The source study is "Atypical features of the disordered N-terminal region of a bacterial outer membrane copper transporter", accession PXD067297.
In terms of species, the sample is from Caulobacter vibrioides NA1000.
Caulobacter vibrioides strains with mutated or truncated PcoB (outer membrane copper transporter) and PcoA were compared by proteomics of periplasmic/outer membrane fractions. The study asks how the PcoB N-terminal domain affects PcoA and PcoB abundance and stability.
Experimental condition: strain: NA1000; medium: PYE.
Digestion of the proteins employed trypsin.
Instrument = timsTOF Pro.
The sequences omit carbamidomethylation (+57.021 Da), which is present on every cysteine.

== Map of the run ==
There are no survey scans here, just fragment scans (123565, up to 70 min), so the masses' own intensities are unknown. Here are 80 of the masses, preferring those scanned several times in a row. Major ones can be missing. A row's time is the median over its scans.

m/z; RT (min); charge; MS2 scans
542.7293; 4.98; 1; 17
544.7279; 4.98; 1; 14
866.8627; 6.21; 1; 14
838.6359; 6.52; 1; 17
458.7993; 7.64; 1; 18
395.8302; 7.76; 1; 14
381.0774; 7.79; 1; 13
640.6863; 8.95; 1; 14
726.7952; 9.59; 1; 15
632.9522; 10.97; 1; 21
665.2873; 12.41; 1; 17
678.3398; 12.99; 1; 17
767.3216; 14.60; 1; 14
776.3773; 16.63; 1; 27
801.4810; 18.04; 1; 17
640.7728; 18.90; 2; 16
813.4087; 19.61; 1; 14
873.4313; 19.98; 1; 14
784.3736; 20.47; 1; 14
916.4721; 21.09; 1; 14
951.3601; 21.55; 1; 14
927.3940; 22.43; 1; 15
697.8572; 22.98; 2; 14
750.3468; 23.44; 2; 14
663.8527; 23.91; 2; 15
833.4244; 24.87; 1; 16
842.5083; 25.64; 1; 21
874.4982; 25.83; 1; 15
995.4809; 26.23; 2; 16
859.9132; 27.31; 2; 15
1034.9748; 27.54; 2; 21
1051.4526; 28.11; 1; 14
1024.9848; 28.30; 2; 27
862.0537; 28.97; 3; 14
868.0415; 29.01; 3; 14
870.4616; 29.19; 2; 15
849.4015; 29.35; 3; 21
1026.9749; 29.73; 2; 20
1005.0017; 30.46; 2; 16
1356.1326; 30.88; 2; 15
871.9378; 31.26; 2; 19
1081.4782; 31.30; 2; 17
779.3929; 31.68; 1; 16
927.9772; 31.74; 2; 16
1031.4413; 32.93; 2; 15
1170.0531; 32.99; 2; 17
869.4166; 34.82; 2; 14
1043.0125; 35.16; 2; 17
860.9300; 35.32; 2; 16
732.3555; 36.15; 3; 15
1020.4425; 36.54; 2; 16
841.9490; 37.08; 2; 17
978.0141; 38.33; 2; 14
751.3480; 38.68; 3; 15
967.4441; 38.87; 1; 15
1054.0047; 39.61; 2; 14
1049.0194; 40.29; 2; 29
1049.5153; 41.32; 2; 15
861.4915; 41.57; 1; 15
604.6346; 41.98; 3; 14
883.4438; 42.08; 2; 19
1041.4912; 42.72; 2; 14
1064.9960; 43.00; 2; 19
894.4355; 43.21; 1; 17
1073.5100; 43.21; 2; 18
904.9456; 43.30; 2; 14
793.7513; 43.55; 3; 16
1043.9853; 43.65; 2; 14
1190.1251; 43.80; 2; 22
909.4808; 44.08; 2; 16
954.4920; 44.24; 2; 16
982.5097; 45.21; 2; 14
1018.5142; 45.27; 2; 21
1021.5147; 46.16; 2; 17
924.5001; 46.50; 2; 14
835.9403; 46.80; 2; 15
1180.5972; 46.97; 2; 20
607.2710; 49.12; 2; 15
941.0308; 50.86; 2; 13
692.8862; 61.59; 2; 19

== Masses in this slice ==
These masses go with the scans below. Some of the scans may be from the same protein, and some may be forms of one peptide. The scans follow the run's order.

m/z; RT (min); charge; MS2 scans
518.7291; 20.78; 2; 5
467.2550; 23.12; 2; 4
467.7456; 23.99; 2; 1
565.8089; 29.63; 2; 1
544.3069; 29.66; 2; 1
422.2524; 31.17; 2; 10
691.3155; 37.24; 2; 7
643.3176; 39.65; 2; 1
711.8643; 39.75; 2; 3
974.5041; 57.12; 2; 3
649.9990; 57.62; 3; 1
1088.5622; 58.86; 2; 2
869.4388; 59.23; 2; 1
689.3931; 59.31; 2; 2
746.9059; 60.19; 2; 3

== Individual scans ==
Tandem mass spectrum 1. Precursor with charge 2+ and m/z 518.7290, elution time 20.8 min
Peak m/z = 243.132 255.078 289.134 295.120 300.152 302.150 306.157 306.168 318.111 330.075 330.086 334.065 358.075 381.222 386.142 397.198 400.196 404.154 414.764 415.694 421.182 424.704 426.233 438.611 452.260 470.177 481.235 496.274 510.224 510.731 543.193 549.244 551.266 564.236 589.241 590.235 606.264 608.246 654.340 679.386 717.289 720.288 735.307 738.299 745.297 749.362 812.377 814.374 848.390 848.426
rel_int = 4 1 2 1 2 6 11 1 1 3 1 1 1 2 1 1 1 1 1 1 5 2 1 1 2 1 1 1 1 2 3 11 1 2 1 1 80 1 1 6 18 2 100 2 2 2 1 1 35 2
Top hit: GMIQ[Deamidated]GQDMR - almost certain
Source protein: Elongation factor G (fusA, B8H414)
Assignments: 243.13: internal-IQ[Deamidated]; 289.13: y2-17; 295.12: y5-17(2+); 300.15: internal-IQ[Deamidated]G; 302.15: b3; 306.16: y2; 404.15: y3-17; 415.69: y7-18(2+); 421.18: y3; 424.70: y7(2+); 510.22: parent-17(2+); 549.24: y4; 589.24: y5-17; 606.26: y5; 717.29: y6-18; 735.31: y6; 848.39: y7

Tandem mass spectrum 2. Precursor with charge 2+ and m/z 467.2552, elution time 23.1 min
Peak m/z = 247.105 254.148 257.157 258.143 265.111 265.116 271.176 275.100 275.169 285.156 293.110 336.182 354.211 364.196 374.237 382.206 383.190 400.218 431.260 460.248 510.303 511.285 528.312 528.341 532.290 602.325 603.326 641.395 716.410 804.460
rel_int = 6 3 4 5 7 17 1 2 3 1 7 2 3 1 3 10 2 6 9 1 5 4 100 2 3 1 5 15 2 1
Top hit: EYIPGVQK - almost certain
Source protein: Elongation factor G (fusA, B8H414)
Assignments: 254.15: internal-PGV; 258.14: y2-17; 265.12: a2; 275.10: b2-18; 275.17: y2; 285.16: internal-GVQ; 293.11: b2; 374.24: y3; 382.21: internal-PGVQ; 431.26: y4; 511.29: y5-17; 528.31: y5; 641.40: y6; 804.46: y7

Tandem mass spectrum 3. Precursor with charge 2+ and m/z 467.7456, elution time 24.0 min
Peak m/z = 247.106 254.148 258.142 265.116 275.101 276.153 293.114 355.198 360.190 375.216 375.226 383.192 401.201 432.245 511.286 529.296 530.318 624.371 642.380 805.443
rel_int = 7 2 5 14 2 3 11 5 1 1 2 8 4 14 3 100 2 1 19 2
Against scan 2, the neutral mass is about 0.98 Da heavier. Shared peaks include that scan's b2. Shifted by that mass: that scan's y2 to 276.15, y3 to 375.23, y4 to 432.25, y5 to 529.30, y6 to 642.38.
Top hit: EYIPGVQ[Deamidated]K - almost certain
Source protein: Elongation factor G (fusA, B8H414)
Assignments: 254.15: internal-PGV; 258.14: y2-18; 265.12: a2; 275.10: b2-18; 276.15: y2; 293.11: b2; 375.23: y3; 383.19: internal-PGVQ[Deamidated]; 432.25: y4; 529.30: y5; 642.38: y6; 805.44: y7

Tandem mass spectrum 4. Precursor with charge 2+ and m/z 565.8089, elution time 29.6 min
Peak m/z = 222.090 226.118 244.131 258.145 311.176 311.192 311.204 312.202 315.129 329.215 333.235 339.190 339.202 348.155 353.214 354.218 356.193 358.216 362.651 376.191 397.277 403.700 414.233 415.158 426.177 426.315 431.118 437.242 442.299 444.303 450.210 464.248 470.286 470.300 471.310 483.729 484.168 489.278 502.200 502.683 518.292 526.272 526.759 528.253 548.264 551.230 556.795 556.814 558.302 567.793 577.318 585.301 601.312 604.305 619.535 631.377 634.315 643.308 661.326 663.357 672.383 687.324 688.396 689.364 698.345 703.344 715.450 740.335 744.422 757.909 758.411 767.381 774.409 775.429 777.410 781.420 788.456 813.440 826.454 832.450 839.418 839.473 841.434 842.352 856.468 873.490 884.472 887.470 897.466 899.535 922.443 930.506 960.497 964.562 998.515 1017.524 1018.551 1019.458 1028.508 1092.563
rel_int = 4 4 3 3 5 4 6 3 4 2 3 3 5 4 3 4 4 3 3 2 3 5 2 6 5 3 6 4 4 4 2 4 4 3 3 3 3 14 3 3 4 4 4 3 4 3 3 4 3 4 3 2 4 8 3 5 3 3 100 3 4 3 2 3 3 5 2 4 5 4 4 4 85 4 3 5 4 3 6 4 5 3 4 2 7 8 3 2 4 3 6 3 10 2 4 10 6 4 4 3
Top hit: LGSVIGDLNSR - almost certain
Source protein: Elongation factor G (fusA, B8H414)
Assignments: 226.12: internal-GSV-18; 244.13: internal-GSV; 258.15: b3; 339.20: b4-18; 376.19: y3; 437.24: y8(2+); 442.30: a5; 470.30: b5; 489.28: y4; 556.81: parent-18(2+); 604.31: y5; 643.31: y6-18; 661.33: y6; 774.41: y7; 873.49: y8; 960.50: y9; 1017.52: y10

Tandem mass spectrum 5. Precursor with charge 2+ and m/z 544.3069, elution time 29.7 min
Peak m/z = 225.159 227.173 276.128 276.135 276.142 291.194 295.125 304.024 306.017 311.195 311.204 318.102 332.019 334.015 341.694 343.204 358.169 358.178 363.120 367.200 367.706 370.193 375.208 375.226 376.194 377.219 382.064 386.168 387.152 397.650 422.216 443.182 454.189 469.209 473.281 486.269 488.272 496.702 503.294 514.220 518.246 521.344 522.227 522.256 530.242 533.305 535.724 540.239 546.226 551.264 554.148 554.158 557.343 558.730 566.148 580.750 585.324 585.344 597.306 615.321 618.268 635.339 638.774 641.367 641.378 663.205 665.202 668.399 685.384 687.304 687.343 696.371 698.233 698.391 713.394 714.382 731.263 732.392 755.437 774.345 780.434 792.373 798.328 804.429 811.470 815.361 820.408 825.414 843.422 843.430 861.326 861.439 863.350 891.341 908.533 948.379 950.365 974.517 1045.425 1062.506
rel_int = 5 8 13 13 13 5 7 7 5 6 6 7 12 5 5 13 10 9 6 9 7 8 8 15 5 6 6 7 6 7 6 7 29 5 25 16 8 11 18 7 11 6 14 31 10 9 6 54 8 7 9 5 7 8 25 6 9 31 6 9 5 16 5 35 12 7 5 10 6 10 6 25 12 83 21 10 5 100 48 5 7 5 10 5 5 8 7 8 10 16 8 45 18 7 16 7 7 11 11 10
Top hit: LLEPIM[Oxidation]KVE - almost certain
Source protein: Elongation factor G (fusA, B8H414)
Assignments: 227.17: b2; 358.18: internal-PIM[Oxidation]; 375.23: y3; 422.22: y7-18(2+); 486.27: internal-PIM[Oxidation]K; 522.26: y4; 585.34: internal-PIM[Oxidation]KV; 635.34: y5; 668.40: y6-64; 713.39: b6; 714.38: y6-18; 732.39: y6; 843.43: y7-18; 861.44: y7; 974.52: y8

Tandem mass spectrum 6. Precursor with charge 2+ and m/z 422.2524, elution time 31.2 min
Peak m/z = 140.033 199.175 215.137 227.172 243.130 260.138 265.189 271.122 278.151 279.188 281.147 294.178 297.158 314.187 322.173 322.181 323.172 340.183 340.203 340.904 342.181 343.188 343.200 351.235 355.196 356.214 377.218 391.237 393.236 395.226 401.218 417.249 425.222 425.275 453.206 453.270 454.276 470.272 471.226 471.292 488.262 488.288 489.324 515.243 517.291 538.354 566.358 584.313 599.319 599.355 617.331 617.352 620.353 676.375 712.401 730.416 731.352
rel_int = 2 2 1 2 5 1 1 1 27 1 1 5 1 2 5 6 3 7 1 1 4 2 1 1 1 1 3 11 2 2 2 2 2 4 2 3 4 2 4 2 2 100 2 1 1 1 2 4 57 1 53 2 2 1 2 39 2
Compared with scan 5, the neutral mass is about 244.11 Da lighter. Shared peaks include that scan's b2. Shifted by that mass: scan 5's y4 to 278.15 (y2 here), y5 to 391.24 (y3 here), y6 to 488.29 (y4 here), y7 to 617.33 (y5 here), y8 to 730.42 (y6 here).
Top hit: LLEPIMK - almost certain
Source protein: Elongation factor G (fusA, B8H414)
Assignments: 227.17: b2; 278.15: y2; 322.17: internal-LEP-18; 340.18: internal-LEP; 342.18: internal-PIM; 356.21: b3; 391.24: y3; 425.28: a4; 453.27: b4; 471.23: internal-EPIM; 488.29: y4; 566.36: b5; 599.32: y5-18; 617.33: y5; 712.40: y6-18; 730.42: y6

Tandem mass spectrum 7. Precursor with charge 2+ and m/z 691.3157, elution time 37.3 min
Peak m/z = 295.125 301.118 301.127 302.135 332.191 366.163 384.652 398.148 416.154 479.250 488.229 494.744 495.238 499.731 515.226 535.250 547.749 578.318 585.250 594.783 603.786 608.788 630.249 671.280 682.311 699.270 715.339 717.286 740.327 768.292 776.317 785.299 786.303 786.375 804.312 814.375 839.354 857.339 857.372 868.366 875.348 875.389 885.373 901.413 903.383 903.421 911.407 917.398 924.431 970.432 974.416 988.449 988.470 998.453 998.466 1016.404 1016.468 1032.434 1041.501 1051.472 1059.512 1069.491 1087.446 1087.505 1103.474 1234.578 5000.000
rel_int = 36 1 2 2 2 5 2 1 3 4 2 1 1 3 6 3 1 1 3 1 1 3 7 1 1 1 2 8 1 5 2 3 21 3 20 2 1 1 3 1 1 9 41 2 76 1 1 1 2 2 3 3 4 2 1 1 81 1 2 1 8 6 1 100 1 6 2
Top hit: YHDVDSSVLAFE - almost certain
Source protein: Elongation factor G (fusA, B8H414)
Assignments: 295.13: y2; 301.13: b2; 302.14: internal-VDS; 366.16: y3; 398.15: b3-18; 416.15: b3; 479.25: y4; 499.73: b9-18(2+); 515.23: b4; 535.25: b10-18(2+); 578.32: y5; 608.79: b11-18(2+); 630.25: b5; 682.31: parent-18(2+); 699.27: b6-18; 717.29: b6; 776.32: a7; 786.30: b7-18; 804.31: b7; 875.39: a8; 885.37: b8-18; 903.38: b8; 988.47: a9; 998.45: b9-18; 1016.47: b9; 1059.51: a10; 1069.49: b10-18; 1087.51: b10; 1234.58: b11

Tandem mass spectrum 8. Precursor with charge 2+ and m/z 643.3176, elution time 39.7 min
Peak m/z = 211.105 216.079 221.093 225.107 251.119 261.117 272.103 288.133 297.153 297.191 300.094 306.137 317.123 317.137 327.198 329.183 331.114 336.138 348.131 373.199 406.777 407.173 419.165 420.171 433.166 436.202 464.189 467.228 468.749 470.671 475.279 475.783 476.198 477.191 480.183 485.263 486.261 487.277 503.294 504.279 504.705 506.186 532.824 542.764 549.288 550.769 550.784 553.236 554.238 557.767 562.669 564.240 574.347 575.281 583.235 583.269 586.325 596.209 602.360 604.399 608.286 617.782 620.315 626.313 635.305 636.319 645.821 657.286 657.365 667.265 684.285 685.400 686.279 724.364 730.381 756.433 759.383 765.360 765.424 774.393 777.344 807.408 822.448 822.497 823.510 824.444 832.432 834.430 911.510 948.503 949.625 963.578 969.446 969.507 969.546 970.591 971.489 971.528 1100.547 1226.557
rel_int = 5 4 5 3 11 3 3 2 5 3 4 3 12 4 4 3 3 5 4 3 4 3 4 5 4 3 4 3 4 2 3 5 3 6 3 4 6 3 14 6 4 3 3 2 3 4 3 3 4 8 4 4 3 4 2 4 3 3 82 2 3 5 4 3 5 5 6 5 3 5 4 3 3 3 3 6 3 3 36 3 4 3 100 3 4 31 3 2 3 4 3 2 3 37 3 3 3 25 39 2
Top hit: ANMFGYVNTLR - almost certain
Source protein: Elongation factor G (fusA, B8H414)
Assignments: 221.09: internal-GY; 317.12: b3; 329.18: internal-NTL; 336.14: internal-MFG; 436.20: a4; 464.19: b4; 467.23: internal-FGYV; 485.26: y8(2+); 486.26: y4-17; 503.29: y4; 550.78: y9(2+); 602.36: y5; 667.27: b6-17; 684.29: b6; 765.42: y6; 822.45: y7; 969.51: y8; 1100.55: y9

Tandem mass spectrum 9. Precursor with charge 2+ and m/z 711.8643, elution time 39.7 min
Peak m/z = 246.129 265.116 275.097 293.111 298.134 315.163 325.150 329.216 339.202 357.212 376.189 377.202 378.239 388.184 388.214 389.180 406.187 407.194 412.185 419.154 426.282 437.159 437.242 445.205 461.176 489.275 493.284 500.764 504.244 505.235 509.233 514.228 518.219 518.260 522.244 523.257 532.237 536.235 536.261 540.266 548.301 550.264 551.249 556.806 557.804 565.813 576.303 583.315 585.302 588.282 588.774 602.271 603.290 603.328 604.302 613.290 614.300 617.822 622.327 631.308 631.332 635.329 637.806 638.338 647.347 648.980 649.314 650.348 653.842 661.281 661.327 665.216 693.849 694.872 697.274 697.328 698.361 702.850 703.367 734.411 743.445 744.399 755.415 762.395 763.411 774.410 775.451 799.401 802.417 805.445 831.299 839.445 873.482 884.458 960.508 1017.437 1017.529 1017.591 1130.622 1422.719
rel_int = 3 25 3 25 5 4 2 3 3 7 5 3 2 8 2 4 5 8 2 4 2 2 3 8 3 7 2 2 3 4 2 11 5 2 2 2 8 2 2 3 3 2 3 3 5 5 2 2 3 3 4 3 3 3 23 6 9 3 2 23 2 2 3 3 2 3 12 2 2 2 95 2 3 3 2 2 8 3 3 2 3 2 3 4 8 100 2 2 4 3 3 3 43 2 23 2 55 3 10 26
Against scan 4, the neutral mass is about 292.11 Da heavier. The peaks in common include that scan's y4, y5, y6, y7, y8, y8(2+), y9 and y10. Moved by the same mass: scan 4's b5 to 762.40 (b7 here).
Top hit: EYLGSVIGDLNSR - almost certain
Source protein: Elongation factor G (fusA, B8H414)
Assignments: 265.12: a2; 293.11: b2; 315.16: internal-LNS; 357.21: internal-LGSV; 376.19: y3; 388.18: b3-18; 437.24: y8(2+); 445.21: b4-18; 489.28: y4; 500.76: y10-17(2+); 532.24: b5-18; 556.81: y11-18(2+); 565.81: y11(2+); 604.30: y5; 631.31: b6-18; 638.34: y12-18(2+); 647.35: y12(2+); 649.31: b6; 661.33: y6; 702.85: parent-18(2+); 734.41: a7; 744.40: b7-18; 762.40: b7; 774.41: y7; 873.48: y8; 960.51: y9; 1017.53: y10; 1130.62: y11; 1422.72: parent

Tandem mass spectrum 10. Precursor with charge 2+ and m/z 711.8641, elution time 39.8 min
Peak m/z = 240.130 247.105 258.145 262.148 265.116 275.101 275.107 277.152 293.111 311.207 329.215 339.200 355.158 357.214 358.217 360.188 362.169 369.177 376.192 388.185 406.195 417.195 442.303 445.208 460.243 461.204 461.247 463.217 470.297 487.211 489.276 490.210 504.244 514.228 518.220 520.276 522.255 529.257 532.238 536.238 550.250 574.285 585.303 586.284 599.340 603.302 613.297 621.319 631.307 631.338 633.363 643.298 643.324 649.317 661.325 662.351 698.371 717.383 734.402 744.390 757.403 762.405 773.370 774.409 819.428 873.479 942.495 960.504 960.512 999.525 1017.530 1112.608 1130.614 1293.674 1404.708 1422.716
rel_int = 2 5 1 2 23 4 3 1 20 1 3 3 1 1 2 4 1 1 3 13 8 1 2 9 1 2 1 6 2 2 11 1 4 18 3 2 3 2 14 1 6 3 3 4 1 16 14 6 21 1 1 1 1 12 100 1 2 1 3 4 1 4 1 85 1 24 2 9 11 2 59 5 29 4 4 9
Same precursor as scan 9 and at about the same time. Shared peaks include scan 9's y3, y4, y6, y7, y8, y9, y10 and y11.
Top hit: EYLGSVIGDLNSR - almost certain
Source protein: Elongation factor G (fusA, B8H414)
Assignments: 258.15: internal-LGS; 262.15: y2; 265.12: a2; 275.10: b2-18; 277.15: internal-YL; 293.11: b2; 357.21: internal-LGSV; 376.19: y3; 388.19: b3-18; 406.20: b3; 445.21: b4-18; 463.22: b4; 489.28: y4; 522.26: a5; 532.24: b5-18; 550.25: b5; 621.32: a6; 631.31: b6-18; 643.32: y6-18; 649.32: b6; 661.33: y6; 734.40: a7; 744.39: b7-18; 762.41: b7; 774.41: y7; 819.43: b8; 873.48: y8; 942.50: y9-18; 960.51: y9; 999.53: y10-18; 1017.53: y10; 1112.61: y11-18; 1130.61: y11; 1293.67: y12; 1422.72: parent

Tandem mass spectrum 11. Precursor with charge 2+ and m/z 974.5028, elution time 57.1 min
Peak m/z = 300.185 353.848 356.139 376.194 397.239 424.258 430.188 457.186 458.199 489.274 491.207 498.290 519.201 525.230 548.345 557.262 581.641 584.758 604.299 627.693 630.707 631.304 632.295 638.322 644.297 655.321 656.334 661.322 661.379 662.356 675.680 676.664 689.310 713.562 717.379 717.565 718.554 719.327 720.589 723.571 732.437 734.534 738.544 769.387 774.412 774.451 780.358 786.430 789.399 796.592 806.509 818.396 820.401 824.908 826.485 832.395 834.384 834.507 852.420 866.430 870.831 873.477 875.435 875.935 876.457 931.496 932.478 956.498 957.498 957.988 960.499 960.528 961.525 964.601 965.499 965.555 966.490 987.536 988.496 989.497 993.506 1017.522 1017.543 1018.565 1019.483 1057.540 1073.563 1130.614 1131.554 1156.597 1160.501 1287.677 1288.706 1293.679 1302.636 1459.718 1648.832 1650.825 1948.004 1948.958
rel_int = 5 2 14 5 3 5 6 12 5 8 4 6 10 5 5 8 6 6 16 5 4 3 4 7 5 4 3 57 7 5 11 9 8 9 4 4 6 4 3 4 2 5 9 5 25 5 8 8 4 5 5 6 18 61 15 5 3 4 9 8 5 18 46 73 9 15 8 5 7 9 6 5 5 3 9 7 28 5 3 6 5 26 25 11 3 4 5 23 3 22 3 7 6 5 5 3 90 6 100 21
Compared with scan 9, the neutral mass is about 525.28 Da heavier. The peaks in common include that scan's y4, y5, y6, y7, y8, y9, y10 and y11. Shifted by that mass: that scan's b2 to 818.40 (b7 here), b7 to 1287.68 (b12 here).
Top hit: VVTPEEYLGSVIGDLNSR - almost certain
Source protein: Elongation factor G (fusA, B8H414)
Assignments: 376.19: y3; 397.24: b4; 430.19: internal-DLNS; 489.27: y4; 604.30: y5; 644.30: y6-17; 655.32: b6; 661.32: y6; 689.31: internal-PEEYLG; 774.41: y7; 818.40: b7; 824.91: y15(2+); 866.43: y16-18(2+); 873.48: y8; 875.44: y16(2+); 875.94: y16(2+) M+1; 960.50: y9; 965.50: parent-18(2+); 988.50: b9; 1017.52: y10; 1057.54: b10-18; 1130.61: y11; 1156.60: b11-18; 1287.68: b12; 1293.68: y12; 1459.72: b14; 1648.83: y15; 1948.00: parent

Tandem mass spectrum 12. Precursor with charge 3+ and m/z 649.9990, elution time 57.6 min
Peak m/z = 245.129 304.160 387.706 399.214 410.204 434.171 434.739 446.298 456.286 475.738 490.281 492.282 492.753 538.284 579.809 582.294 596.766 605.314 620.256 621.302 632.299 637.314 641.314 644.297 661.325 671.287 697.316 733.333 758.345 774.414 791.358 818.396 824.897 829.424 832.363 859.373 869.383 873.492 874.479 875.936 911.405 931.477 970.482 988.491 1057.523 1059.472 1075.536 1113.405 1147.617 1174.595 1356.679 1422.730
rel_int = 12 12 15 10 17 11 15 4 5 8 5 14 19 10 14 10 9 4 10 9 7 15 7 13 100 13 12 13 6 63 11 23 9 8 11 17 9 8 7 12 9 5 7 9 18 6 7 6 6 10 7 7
Same neutral mass as scan 11, at another charge. Recurring here: that scan's b7, b9, y6, y7, y8 and y15(2+).
Top hit: VVTPEEYLGSVIGDLNSR - highly likely
Source protein: Elongation factor G (fusA, B8H414)
Assignments: 245.13: y2-17; 387.71: y7(2+); 637.31: b6-18; 644.30: y6-17; 661.33: y6; 774.41: y7; 818.40: b7; 824.90: y15(2+); 873.49: y8; 931.48: b8; 970.48: b9-18; 988.49: b9; 1057.52: b10-18; 1075.54: b10; 1174.60: b11; 1422.73: y13

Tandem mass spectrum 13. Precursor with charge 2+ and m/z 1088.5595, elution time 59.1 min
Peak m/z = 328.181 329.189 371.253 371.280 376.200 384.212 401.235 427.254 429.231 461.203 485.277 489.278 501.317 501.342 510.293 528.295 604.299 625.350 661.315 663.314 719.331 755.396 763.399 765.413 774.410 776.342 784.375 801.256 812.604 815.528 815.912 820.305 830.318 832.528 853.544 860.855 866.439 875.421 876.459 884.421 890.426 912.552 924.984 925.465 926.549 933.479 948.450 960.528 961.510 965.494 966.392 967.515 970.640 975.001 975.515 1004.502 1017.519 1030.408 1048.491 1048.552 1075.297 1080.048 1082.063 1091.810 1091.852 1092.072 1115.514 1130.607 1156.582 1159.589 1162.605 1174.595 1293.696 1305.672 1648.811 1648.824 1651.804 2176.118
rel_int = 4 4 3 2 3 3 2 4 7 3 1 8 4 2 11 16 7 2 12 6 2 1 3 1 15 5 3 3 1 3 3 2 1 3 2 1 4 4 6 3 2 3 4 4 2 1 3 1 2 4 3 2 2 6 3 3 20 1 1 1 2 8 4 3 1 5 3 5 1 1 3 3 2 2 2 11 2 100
Relative to scan 11, the neutral mass is about 228.11 Da heavier. Recurring here: scan 11's y5, y6, y7, y10, y11, y12, y15 and y16(2+). Shifted by that mass: that scan's b4 to 625.35 (b6 here).
Top hit: VEVVTPEEYLGSVIGDLNSR - almost certain
Source protein: Elongation factor G (fusA, B8H414)
Assignments: 328.18: b3; 376.20: y3; 427.25: b4; 429.23: internal-EVVT; 489.28: y4; 510.29: b5-18; 528.30: b5; 604.30: y5; 625.35: b6; 661.32: y6; 774.41: y7; 815.91: y15-18(2+); 866.44: y16-18(2+); 875.42: y16(2+); 924.98: y17(2+); 960.53: y9; 965.49: y18-18(2+); 1017.52: y10; 1080.05: parent-17(2+); 1130.61: y11; 1159.59: b10; 1293.70: y12; 1648.82: y15; 2176.12: parent

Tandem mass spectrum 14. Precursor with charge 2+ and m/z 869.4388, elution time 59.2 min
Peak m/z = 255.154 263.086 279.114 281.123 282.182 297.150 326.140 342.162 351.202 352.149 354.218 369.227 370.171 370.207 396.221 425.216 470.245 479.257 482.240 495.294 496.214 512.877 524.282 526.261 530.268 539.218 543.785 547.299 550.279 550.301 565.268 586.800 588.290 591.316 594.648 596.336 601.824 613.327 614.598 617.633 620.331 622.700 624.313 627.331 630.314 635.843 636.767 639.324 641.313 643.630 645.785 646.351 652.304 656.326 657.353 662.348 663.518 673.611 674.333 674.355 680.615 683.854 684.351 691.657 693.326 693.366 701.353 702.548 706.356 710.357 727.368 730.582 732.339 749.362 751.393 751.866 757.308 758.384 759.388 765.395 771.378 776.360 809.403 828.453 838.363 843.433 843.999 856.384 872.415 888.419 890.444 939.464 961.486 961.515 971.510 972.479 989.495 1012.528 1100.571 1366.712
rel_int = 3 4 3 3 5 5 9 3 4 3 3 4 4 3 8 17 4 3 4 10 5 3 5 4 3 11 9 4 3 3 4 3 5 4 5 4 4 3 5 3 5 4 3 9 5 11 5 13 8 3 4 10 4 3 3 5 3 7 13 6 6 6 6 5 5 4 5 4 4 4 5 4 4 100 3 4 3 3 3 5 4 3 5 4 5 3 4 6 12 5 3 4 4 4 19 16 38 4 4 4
Top hit: GNATVVNAYVPLANMFG - highly likely
Source protein: Elongation factor G (fusA, B8H414)
Assignments: 326.14: b4-18; 396.22: internal-PLAN; 425.22: b5-18; 524.28: b6-18; 539.22: y5; 652.30: y6; 656.33: b7; 710.36: b8-17; 727.37: b8; 732.34: y7-17; 749.36: y7; 872.42: b9-18; 890.44: b9; 971.51: b10-18; 972.48: b10-17; 989.50: b10; 1366.71: b14-18

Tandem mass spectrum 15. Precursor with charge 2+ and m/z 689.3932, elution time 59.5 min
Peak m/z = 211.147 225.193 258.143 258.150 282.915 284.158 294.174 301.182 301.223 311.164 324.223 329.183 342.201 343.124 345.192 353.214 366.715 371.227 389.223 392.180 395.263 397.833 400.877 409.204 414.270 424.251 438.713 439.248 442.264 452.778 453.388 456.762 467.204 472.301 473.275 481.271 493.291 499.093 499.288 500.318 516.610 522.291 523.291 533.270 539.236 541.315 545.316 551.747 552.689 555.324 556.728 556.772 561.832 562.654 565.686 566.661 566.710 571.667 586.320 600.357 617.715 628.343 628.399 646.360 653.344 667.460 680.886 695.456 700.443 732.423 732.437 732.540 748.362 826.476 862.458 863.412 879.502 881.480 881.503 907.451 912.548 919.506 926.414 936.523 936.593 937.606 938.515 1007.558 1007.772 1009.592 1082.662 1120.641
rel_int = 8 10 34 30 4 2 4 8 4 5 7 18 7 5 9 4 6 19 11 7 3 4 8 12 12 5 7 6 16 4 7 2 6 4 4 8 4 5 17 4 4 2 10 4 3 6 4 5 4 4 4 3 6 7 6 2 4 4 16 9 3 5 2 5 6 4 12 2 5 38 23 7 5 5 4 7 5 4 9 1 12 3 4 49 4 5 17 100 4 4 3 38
Top hit: SGLLAGFPLIDFK - almost certain
Source protein: Elongation factor G (fusA, B8H414)
Assignments: 258.14: b3; 342.20: internal-LID; 353.21: b4-18; 366.72: y6(2+); 371.23: b4; 392.18: y3-17; 409.20: y3; 414.27: a5; 424.25: b5-18; 442.26: b5; 481.27: b6-18; 499.29: b6; 522.29: y4; 586.32: internal-PLIDF; 628.34: b7-18; 646.36: b7; 680.89: parent-17(2+); 732.42: y6; 862.46: y7-17; 879.50: y7; 919.51: y8-17; 936.52: y8; 1007.56: y9; 1120.64: y10

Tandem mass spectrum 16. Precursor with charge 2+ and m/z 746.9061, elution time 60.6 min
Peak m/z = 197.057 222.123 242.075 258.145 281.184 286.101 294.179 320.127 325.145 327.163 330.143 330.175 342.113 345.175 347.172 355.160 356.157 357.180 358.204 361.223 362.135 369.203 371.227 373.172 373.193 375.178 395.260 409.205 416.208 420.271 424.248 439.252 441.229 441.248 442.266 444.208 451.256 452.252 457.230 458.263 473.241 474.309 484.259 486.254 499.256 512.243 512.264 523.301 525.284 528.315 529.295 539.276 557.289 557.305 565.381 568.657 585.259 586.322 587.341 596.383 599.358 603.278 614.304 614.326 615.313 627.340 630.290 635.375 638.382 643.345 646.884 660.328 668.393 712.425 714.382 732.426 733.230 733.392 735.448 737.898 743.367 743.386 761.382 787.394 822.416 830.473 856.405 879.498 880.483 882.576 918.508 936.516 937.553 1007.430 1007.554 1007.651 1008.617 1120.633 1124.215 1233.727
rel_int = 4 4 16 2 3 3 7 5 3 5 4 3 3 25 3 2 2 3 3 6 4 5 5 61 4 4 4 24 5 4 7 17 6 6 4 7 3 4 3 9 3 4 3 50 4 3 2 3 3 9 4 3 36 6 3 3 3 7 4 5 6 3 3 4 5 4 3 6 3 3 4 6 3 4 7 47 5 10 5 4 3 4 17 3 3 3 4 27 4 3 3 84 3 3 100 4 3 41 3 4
Compared with scan 15, the neutral mass is about 115.03 Da heavier. Recurring here: that scan's y3, y6, y7, y8, y9 and y10. Shifted by that mass: scan 15's b3 to 373.17 (b4 here), b4 to 486.25 (b5 here), b5 to 557.29 (b6 here), b6 to 614.30 (b7 here), b7 to 761.38 (b8 here).
Top hit: DSGLLAGFPLIDFK - almost certain
Source protein: Elongation factor G (fusA, B8H414)
Assignments: 242.08: b3-18; 258.15: internal-SGL; 294.18: y2; 345.18: a4; 355.16: b4-18; 371.23: internal-SGLL; 373.17: b4; 409.21: y3; 439.25: internal-PLID; 486.25: b5; 529.30: a6; 539.28: b6-18; 557.29: b6; 586.32: a7; 614.30: b7; 635.38: y5; 732.43: y6; 737.90: parent-18(2+); 743.37: b8-18; 761.38: b8; 879.50: y7; 918.51: y8-18; 936.52: y8; 1007.55: y9; 1120.63: y10; 1233.73: y11

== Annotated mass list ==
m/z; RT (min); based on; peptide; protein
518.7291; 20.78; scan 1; GMIQ[Deamidated]GQDMR; fusA
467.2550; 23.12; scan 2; EYIPGVQK; fusA
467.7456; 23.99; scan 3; EYIPGVQ[Deamidated]K; fusA
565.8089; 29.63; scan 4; LGSVIGDLNSR; fusA
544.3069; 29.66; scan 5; LLEPIM[Oxidation]KVE; fusA
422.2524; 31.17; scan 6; LLEPIMK; fusA
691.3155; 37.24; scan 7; YHDVDSSVLAFE; fusA
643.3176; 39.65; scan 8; ANMFGYVNTLR; fusA
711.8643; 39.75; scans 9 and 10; EYLGSVIGDLNSR; fusA
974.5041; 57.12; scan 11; VVTPEEYLGSVIGDLNSR; fusA
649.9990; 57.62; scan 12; VVTPEEYLGSVIGDLNSR; fusA
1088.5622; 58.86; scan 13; VEVVTPEEYLGSVIGDLNSR; fusA
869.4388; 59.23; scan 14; GNATVVNAYVPLANMFG; fusA
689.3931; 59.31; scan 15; SGLLAGFPLIDFK; fusA
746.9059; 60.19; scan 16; DSGLLAGFPLIDFK; fusA

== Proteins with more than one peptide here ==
- Scans 1, 2, 3, 4, 5, 6, 7, 8, 9, 10, 11, 12, 13, 14, 15 and 16: 13 peptides of Elongation factor G (fusA, B8H414). These scans cover residues 537-544, 551-564, 572-583, 601-627 and 629-660 of its 692 residues.